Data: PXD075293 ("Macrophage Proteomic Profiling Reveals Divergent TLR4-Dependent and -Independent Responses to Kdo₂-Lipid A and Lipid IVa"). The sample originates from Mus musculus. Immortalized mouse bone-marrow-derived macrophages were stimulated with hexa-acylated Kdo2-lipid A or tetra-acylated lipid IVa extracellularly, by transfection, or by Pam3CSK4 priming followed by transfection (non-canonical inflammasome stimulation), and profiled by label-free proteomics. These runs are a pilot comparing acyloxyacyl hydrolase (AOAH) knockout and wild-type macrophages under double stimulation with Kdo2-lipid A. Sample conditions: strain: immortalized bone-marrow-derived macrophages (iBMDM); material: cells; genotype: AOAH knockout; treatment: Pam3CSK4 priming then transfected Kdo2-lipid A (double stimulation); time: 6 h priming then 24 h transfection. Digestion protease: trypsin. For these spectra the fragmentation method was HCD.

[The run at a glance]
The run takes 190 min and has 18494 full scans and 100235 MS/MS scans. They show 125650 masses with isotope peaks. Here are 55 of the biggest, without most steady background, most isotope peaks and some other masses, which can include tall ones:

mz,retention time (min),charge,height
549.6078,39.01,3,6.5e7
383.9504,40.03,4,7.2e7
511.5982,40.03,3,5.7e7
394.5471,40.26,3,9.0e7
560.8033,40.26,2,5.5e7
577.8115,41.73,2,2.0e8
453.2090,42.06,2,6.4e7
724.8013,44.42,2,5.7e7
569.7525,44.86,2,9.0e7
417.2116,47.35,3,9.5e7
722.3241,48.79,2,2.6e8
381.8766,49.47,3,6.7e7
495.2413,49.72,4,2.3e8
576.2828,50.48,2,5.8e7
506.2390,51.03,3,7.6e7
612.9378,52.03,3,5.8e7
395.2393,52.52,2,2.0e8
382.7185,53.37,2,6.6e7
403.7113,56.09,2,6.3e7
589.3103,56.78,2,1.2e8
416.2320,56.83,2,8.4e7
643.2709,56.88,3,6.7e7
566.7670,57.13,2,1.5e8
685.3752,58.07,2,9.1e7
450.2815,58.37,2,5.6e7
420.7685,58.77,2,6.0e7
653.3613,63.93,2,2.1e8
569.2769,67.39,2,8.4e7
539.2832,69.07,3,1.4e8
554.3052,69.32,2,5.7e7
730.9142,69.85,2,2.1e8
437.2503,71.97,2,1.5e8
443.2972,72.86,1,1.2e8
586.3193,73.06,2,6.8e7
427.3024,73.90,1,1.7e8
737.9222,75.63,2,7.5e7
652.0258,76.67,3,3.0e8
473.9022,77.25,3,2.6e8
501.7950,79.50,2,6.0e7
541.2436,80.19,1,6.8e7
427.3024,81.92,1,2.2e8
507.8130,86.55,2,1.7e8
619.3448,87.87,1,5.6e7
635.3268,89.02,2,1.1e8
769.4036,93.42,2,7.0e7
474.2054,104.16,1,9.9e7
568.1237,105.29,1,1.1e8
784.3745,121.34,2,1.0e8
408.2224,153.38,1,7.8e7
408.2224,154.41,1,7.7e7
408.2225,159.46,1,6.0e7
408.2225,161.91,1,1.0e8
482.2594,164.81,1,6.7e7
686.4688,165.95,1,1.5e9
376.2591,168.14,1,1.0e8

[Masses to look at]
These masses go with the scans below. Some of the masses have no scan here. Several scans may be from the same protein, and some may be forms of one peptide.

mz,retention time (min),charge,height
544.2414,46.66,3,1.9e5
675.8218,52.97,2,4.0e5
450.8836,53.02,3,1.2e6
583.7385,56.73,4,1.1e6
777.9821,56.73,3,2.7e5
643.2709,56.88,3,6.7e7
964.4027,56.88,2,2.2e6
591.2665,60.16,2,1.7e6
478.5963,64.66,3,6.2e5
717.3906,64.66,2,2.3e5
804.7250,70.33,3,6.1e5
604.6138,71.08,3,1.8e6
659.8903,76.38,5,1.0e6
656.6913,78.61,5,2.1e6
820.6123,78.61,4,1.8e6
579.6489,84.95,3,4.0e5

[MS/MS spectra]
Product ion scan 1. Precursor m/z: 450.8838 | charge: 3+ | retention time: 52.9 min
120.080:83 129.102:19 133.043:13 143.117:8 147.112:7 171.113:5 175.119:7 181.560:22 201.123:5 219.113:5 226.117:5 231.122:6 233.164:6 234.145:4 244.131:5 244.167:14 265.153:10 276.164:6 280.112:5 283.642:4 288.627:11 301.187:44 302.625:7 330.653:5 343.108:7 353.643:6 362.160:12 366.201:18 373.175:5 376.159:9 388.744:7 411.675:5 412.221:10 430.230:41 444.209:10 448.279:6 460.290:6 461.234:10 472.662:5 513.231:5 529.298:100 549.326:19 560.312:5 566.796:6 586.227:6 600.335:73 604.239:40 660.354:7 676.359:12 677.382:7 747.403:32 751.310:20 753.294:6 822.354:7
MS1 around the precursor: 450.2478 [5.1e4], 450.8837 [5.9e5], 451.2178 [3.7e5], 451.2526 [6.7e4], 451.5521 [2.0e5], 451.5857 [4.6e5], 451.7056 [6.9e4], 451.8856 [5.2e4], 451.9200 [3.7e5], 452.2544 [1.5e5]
Shortlist:
* DKEAC(+57.02)FAVEGPK (99%)
Protein: Albumin (ALB, P02769, Bos taurus), a common contaminant
Matched peaks:
  120.080 Imm-F
  129.102 y_1-18
  133.043 Imm-C(cam)
  143.117 internal AV-28
  147.112 y_1
  171.113 internal AV
  219.113 internal FA
  226.117 b_2-18
  244.131 b_2
  244.167 y_2
  265.153 y_5(2+)
  301.187 y_3
  302.625 b_5(2+)
  373.175 b_3
  376.159 b_6(2+)
  411.675 b_7(2+)
  412.221 y_4-18
  430.230 y_4
  444.209 b_4
  529.298 y_5
  586.227 b_5-18
  600.335 y_6
  604.239 b_5
  747.403 y_7
  751.310 b_6
  822.354 b_7

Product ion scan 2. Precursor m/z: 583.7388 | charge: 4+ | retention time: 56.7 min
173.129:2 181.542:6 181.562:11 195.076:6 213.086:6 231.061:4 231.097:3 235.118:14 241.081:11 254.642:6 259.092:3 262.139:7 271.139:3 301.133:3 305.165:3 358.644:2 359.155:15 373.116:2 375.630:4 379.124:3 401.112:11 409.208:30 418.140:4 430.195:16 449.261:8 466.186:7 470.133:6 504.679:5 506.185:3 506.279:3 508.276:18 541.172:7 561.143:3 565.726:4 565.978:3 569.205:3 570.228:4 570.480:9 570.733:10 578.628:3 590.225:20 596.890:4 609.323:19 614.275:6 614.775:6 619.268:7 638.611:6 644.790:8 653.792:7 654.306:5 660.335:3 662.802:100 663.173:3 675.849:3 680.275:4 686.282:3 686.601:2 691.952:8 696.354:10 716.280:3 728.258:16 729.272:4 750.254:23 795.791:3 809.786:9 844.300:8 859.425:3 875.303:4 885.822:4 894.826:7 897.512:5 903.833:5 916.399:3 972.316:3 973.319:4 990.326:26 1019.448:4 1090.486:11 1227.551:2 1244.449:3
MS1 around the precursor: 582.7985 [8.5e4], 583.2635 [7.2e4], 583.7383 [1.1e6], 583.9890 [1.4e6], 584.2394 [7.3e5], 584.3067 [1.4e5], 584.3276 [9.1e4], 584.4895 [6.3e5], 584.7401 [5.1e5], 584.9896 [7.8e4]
Shortlist:
* EEC(+57.02)C(+57.02)AKDDPHAC(+57.02)YSTVFDK (99%)
Protein: Albumin (ALB, P02769, Bos taurus), a common contaminant
Matched peaks:
  213.086 internal DP
  231.061 internal DD
  231.097 a_2
  235.118 internal PH
  241.081 b_2-18
  254.642 y_4(2+)
  259.092 b_2
  262.139 y_2
  305.165 y_5(2+)
  359.155 internal KDD
  401.112 b_3-18
  409.208 y_3
  430.195 internal AKDD
  466.186 internal PHAC(+57.02)
  508.276 y_4
  561.143 b_4-18
  609.323 y_5
  614.275 y_10(2+)
  614.775 y_10(2+) 13C
  638.611 y_16(3+)
  653.792 y_11-18(2+)
  662.802 y_11(2+)
  691.952 y_17(3+)
  696.354 y_6
  716.280 internal PHAC(+57.02)YS
  728.258 b_12-18(2+)
  729.272 b_18(3+)
  809.786 b_13-18(2+)
  859.425 y_7
  875.303 b_7-18
  903.833 b_15-18(2+)
  990.326 b_8-18
  1019.448 y_8
  1090.486 y_9
  1227.551 y_10

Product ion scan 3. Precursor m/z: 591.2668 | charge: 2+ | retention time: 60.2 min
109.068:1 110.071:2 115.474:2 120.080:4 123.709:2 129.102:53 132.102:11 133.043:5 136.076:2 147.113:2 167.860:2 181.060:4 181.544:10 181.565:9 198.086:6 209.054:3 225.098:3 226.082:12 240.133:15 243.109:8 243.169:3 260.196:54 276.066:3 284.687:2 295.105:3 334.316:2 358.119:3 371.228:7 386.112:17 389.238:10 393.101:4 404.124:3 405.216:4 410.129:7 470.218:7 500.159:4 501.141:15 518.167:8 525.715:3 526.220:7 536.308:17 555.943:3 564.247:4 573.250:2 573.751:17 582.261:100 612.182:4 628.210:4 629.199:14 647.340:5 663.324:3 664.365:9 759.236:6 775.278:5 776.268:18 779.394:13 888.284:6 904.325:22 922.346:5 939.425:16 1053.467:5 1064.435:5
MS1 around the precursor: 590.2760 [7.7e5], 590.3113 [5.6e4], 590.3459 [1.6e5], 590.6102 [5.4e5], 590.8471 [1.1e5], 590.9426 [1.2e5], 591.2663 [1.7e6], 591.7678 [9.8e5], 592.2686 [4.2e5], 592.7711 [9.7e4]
Shortlist:
* QNC(+57.02)DQFEKL (99%)
Protein: Albumin (ALB, P02769, Bos taurus), a common contaminant
Matched peaks:
  120.080 Imm-F
  132.102 y_1
  133.043 Imm-C(cam)
  225.098 b_2-18
  226.082 b_2-17
  243.109 b_2
  243.169 y_2-17
  260.196 y_2
  276.066 internal C(+57.02)D
  371.228 y_3-18
  386.112 b_3-17
  389.238 y_3
  404.124 internal C(+57.02)DQ
  405.216 internal FEK
  470.218 y_7(2+)
  500.159 b_4-18
  501.141 b_4-17
  518.167 b_4
  525.715 b_8(2+)
  536.308 y_4
  582.261 parent-18(2+)
  628.210 b_5-18
  629.199 b_5-17
  647.340 y_5-17
  664.365 y_5
  775.278 b_6-18
  776.268 b_6-17
  779.394 y_6
  904.325 b_7-18
  922.346 b_7
  939.425 y_7
  1053.467 y_8

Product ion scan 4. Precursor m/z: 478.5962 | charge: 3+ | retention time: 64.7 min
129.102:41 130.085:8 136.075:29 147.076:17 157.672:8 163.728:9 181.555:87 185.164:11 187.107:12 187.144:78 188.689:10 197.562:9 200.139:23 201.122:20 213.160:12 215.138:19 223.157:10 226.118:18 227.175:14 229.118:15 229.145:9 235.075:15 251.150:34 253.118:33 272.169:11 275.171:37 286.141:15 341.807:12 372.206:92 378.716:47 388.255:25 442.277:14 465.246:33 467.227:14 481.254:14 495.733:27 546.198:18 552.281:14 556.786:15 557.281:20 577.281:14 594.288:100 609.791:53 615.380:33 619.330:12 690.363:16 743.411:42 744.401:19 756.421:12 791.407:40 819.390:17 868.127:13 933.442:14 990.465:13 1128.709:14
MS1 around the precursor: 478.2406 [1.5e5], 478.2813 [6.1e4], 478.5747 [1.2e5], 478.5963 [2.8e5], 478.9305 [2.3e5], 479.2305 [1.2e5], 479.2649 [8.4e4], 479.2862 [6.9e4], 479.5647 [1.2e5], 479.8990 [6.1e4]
Shortlist:
* HLVDEPQNLIKQ (99%)
Protein: Albumin (ALB, P02769, Bos taurus), a common contaminant
Matched peaks:
  147.076 y_1
  223.157 a_2
  251.150 b_2
  275.171 y_2
  388.255 y_3
  465.246 b_4
  467.227 b_8(2+)
  594.288 b_5
  615.380 y_5
  933.442 b_8

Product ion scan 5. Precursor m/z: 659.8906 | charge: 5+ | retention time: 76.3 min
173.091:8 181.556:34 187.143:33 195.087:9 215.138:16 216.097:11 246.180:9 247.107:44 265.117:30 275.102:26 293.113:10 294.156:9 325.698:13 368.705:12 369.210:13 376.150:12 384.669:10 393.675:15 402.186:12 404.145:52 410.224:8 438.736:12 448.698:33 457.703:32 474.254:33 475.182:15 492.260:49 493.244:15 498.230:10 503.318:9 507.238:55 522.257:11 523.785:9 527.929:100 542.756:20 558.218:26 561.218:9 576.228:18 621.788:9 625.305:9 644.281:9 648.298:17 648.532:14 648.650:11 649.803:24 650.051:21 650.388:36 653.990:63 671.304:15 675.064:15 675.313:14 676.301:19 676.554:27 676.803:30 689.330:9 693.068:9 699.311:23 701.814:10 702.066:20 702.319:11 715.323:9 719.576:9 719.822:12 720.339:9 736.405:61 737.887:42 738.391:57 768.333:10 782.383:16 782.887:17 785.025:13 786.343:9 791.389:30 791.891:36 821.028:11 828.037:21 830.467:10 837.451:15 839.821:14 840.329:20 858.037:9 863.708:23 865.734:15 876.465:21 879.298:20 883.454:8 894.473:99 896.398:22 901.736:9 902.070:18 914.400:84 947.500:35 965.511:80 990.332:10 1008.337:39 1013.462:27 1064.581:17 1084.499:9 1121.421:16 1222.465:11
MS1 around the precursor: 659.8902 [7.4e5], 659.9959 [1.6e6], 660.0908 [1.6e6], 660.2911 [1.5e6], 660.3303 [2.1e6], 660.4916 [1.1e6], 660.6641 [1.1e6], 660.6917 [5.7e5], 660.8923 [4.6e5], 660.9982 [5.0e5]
Shortlist:
* EYEATLEEC(+57.02)C(+57.02)AKDDP(+15.99)HAC(+57.02)YSTVFDKLK (20%)
* EYEATLEEC(+57.02)C(+57.02)AKDDPH(+15.99)AC(+57.02)YSTVFDKLK (20%)
Protein: Albumin (ALB, P02769, Bos taurus), a common contaminant, if the peptide is right
Matched peaks for the leading candidate:
  265.117 a_2
  275.102 b_2-18
  293.113 b_2
  325.698 y_5(2+)
  404.145 b_3-18
  475.182 b_4-18
  503.318 y_4
  527.929 y_13(3+)
  576.228 b_5-18
  650.388 y_5
  782.383 y_13-18(2+)
  782.887 y_13-18(2+) 13C
  791.389 y_13(2+)
  791.891 y_13(2+) 13C
  863.708 y_21(3+)

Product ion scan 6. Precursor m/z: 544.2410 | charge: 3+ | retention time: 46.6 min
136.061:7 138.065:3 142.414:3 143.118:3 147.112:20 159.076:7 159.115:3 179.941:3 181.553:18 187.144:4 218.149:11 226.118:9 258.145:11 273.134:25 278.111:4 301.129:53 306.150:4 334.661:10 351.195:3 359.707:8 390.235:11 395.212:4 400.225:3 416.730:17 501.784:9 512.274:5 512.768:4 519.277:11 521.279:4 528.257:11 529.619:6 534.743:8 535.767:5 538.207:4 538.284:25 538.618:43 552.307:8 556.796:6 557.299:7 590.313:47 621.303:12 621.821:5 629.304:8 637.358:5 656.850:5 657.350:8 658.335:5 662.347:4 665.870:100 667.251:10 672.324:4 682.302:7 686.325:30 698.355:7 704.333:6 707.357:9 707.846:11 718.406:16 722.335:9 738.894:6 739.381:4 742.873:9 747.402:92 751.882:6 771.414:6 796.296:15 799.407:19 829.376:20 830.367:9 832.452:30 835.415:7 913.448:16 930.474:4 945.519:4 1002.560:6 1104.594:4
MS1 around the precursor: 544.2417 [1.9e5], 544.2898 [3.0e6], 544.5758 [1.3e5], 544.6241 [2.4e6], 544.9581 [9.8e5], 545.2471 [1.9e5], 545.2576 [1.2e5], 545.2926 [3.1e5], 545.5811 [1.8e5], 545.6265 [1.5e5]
Shortlist:
* KEYEATLEEC(+57.02)C(+57.02)AK (85%)
Protein: Albumin (ALB, P02769, Bos taurus), a common contaminant
Matched peaks:
  147.112 y_1
  218.149 y_2
  258.145 b_2
  538.207 y_4
  667.251 y_5
  704.333 b_6-18
  722.335 b_6
  796.296 y_6
  835.415 b_7

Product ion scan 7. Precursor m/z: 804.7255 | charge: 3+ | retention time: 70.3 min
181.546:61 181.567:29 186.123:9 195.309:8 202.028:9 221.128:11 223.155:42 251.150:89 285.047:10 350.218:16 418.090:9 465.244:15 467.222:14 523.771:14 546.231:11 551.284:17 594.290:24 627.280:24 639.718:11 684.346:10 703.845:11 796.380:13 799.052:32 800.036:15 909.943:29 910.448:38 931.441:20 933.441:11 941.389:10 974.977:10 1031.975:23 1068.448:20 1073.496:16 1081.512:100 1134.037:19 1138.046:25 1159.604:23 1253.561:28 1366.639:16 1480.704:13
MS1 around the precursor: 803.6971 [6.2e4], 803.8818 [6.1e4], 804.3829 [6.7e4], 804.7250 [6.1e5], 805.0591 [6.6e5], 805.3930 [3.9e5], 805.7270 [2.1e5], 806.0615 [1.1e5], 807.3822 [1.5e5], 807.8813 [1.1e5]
Against scan 4, the neutral mass is about 978.39 Da heavier. Shared peaks include that scan's b_2, b_4, b_5, b_8 and b_8(2+). Moved by the same mass: that scan's y_2 to 1253.561 (y_9 here), y_3 to 1366.639 (y_10 here).
Shortlist:
* HLVDEPQNLIK(+57.02)QNC(+57.02)DQFEK (70%)
Protein: Albumin (ALB, P02769, Bos taurus), a common contaminant, if the peptide is right
Matched peaks:
  223.155 a_2
  251.150 b_2
  350.218 b_3
  465.244 b_4
  467.222 b_8(2+)
  523.771 b_9(2+)
  551.284 y_4
  594.290 b_5
  627.280 y_9(2+)
  799.052 parent-17(3+)
  909.943 y_14(2+)
  910.448 y_14(2+) 13C
  931.441 b_15(2+)
  933.441 b_8
  1031.975 y_16(2+)
  1068.448 y_8
  1081.512 y_17(2+)
  1138.046 y_18(2+)
  1159.604 b_10
  1253.561 y_9
  1366.639 y_10

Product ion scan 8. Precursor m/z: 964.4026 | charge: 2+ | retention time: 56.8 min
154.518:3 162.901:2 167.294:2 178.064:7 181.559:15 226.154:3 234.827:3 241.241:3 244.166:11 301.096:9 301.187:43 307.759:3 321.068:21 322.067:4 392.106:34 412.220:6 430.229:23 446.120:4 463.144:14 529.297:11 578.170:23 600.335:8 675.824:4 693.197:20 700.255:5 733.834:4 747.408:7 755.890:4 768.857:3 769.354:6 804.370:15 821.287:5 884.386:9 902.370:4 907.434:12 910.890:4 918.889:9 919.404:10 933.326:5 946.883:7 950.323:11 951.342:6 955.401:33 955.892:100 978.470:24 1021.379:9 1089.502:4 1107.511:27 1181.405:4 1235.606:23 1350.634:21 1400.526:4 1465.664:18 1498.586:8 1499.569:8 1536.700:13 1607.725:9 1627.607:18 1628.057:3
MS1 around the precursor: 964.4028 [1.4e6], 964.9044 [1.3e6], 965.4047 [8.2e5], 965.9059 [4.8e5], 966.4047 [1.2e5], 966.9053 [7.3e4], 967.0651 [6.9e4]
Compared with scan 1, the neutral mass is about 577.16 Da heavier. Shared peaks include that scan's y_2, y_3, y_4, y_5, y_6 and y_7. Moved by the same mass, divided by the ion's charge: that scan's b_2 to 821.287 (b_7 here), b_4 to 1021.379 (b_9 here), b_5 to 1181.405 (b_10 here), b_7(2+) to 700.255 (b_12(2+) here).
Shortlist:
* C(+57.02)C(+57.02)AADDKEAC(+57.02)FAVEGPK (99%)
Protein: Albumin (ALB, P02769, Bos taurus), a common contaminant
Matched peaks:
  226.154 y_2-18
  244.166 y_2
  301.187 y_3
  321.068 b_2
  392.106 b_3
  412.220 y_4-18
  430.229 y_4
  463.144 b_4
  529.297 y_5
  578.170 b_5
  600.335 y_6
  675.824 y_12(2+)
  693.197 b_6
  700.255 b_12(2+)
  747.408 y_7
  768.857 y_14(2+)
  769.354 y_14(2+) 13C
  804.370 y_15(2+)
  821.287 b_7
  884.386 y_16(2+)
  907.434 y_8
  955.401 parent-18(2+)
  955.892 parent-17(2+)
  978.470 y_9
  1021.379 b_9
  1089.502 y_10-18
  1107.511 y_10
  1181.405 b_10
  1235.606 y_11
  1350.634 y_12
  1465.664 y_13
  1498.586 b_13
  1536.700 y_14
  1607.725 y_15
  1627.607 b_14

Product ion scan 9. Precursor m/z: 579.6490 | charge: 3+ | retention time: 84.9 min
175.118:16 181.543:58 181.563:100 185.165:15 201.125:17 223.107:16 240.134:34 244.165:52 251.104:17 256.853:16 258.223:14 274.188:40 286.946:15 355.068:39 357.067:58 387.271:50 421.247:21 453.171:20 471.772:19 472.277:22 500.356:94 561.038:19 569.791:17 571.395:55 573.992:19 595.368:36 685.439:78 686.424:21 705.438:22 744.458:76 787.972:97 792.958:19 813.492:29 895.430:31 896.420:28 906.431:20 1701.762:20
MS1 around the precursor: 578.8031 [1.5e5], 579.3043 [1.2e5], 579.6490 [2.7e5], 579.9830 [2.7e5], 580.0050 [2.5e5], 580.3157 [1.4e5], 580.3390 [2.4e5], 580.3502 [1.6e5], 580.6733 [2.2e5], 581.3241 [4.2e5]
Shortlist:
* EKLGEYGFQNAILVR (50%)
* EKLGEYGFQNALIVR (50%)
Protein: Albumin (ALB, P02769, Bos taurus), a common contaminant
Matched peaks for the leading candidate:
  175.118 y_1
  240.134 b_2-18
  274.188 y_2
  387.271 y_3
  472.277 y_8-17(2+)
  500.356 y_4
  571.395 y_5
  685.439 y_6
  813.492 y_7
  906.431 b_8-18

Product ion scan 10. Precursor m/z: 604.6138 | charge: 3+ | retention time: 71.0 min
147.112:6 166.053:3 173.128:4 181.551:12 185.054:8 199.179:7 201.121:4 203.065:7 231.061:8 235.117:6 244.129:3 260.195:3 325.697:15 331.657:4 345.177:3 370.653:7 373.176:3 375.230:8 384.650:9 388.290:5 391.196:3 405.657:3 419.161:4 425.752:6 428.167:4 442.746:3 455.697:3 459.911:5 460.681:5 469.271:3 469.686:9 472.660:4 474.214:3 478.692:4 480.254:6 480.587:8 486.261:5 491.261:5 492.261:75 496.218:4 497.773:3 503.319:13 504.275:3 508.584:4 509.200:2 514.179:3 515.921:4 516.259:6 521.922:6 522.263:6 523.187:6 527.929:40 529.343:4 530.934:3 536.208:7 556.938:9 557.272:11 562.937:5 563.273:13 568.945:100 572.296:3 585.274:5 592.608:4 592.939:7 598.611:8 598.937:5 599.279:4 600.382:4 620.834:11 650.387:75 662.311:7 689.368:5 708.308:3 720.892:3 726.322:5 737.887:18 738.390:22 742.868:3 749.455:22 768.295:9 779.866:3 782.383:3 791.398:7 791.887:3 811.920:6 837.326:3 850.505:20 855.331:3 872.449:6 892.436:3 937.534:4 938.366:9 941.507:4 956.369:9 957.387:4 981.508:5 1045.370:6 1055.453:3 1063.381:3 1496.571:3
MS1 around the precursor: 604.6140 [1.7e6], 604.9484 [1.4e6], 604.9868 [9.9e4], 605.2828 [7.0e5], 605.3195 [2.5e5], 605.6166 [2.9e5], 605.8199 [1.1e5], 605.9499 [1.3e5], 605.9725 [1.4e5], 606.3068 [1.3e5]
Shortlist:
* DDPH(+15.99)AC(+57.02)YSTVFDKLK (50%)
* DDP(+15.99)HAC(+57.02)YSTVFDKLK (10%)
Protein: Albumin (ALB, P02769, Bos taurus), a common contaminant, if the peptide is right
Matched peaks for the leading candidate:
  147.112 y_1
  203.065 a_2
  231.061 b_2
  260.195 y_2
  325.697 y_5(2+)
  375.230 y_6(2+)
  388.290 y_3
  391.196 internal FDK
  425.752 y_7(2+)
  469.271 y_8(2+)
  472.660 b_8-18(2+)
  503.319 y_4
  523.187 b_9-18(2+)
  527.929 y_13(3+)
  598.611 parent-18(3+)
  598.937 parent-17(3+)
  650.387 y_5
  742.868 y_12(2+)
  749.455 y_6
  782.383 y_13-18(2+)
  791.398 y_13(2+)
  850.505 y_7
  937.534 y_8
  1045.370 b_9-18
  1063.381 b_9

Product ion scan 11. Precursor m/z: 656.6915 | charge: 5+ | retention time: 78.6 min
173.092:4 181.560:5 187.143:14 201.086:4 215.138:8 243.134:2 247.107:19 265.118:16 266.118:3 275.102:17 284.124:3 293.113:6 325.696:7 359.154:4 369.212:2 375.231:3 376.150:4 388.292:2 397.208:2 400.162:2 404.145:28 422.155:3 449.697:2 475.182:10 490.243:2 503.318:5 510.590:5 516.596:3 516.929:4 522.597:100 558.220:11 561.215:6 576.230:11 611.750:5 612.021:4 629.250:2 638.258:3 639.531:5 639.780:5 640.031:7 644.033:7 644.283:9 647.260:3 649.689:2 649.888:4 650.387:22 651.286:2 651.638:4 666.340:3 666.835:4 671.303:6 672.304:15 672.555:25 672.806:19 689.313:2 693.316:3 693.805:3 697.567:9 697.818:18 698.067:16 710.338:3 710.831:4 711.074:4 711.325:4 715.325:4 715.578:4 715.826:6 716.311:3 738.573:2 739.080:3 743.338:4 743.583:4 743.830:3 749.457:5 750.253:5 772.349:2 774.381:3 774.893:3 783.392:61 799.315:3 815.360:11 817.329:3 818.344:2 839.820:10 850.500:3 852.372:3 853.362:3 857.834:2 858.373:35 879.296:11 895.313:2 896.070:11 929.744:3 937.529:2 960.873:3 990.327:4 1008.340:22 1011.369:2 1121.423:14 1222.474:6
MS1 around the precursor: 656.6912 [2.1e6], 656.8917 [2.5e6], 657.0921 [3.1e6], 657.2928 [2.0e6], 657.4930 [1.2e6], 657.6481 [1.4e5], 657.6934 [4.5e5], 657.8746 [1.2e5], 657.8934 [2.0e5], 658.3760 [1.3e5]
Shortlist:
* EYEATLEEC(+57.02)C(+57.02)AKDDPHAC(+57.02)YSTVFDKLK (99%)
Protein: Albumin (ALB, P02769, Bos taurus), a common contaminant
Matched peaks:
  173.092 internal AT
  187.143 internal TL-28
  201.086 internal EA
  215.138 internal TL
  243.134 internal LE
  265.118 a_2
  275.102 b_2-18
  293.113 b_2
  325.696 y_5(2+)
  359.154 internal KDD
  375.231 y_6(2+)
  388.292 y_3
  404.145 b_3-18
  422.155 b_3
  475.182 b_4-18
  490.243 y_12(3+)
  503.318 y_4
  522.597 y_13(3+)
  576.230 b_5-18
  629.250 internal PHAC(+57.02)Y
  650.387 y_5
  666.340 y_11(2+)
  666.835 y_11(2+) 13C
  689.313 b_6-18
  749.457 y_6
  772.349 y_19(3+)
  774.381 y_13-18(2+)
  783.392 y_13(2+)
  815.360 y_20(3+)
  850.500 y_7
  857.834 b_14(2+)
  858.373 y_21(3+)
  896.070 y_22(3+)
  929.744 y_23(3+)
  937.529 y_8

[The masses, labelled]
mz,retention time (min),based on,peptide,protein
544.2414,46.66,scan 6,KEYEATLEEC(+57.02)C(+57.02)AK,"ALB of Bos taurus, a contaminant"
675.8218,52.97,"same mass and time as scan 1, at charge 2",DKEAC(+57.02)FAVEGPK,"ALB of Bos taurus, a contaminant"
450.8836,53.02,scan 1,DKEAC(+57.02)FAVEGPK,"ALB of Bos taurus, a contaminant"
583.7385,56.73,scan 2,EEC(+57.02)C(+57.02)AKDDPHAC(+57.02)YSTVFDK,"ALB of Bos taurus, a contaminant"
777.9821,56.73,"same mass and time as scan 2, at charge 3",EEC(+57.02)C(+57.02)AKDDPHAC(+57.02)YSTVFDK,"ALB of Bos taurus, a contaminant"
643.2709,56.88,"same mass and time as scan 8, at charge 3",C(+57.02)C(+57.02)AADDKEAC(+57.02)FAVEGPK,"ALB of Bos taurus, a contaminant"
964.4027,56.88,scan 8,C(+57.02)C(+57.02)AADDKEAC(+57.02)FAVEGPK,"ALB of Bos taurus, a contaminant"
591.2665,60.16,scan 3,QNC(+57.02)DQFEKL,"ALB of Bos taurus, a contaminant"
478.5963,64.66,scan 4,HLVDEPQNLIKQ,"ALB of Bos taurus, a contaminant"
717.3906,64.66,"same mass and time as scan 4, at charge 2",HLVDEPQNLIKQ,"ALB of Bos taurus, a contaminant"
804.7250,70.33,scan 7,HLVDEPQNLIK(+57.02)QNC(+57.02)DQFEK (uncertain),"ALB of Bos taurus, a contaminant, if the peptide is right"
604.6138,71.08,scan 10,DDPH(+15.99)AC(+57.02)YSTVFDKLK (only a guess),"ALB of Bos taurus, a contaminant, if the peptide is right"
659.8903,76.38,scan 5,EYEATLEEC(+57.02)C(+57.02)AKDDP(+15.99)HAC(+57.02)YSTVFDKLK (only a guess),"ALB of Bos taurus, a contaminant, if the peptide is right"
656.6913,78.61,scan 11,EYEATLEEC(+57.02)C(+57.02)AKDDPHAC(+57.02)YSTVFDKLK,"ALB of Bos taurus, a contaminant"
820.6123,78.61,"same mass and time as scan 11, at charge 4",EYEATLEEC(+57.02)C(+57.02)AKDDPHAC(+57.02)YSTVFDKLK,"ALB of Bos taurus, a contaminant"
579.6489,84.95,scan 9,EKLGEYGFQNAILVR (I or L uncertain),"ALB of Bos taurus, a contaminant"

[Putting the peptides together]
- Scans 1, 2, 3, 4, 6, 8, 9 and 11: 8 peptides of Albumin (ALB, P02769, Bos taurus), a common contaminant. These scans cover residues 374-433 and 581-597 of its 607 residues. Scans 5, 7 and 10 may belong here too.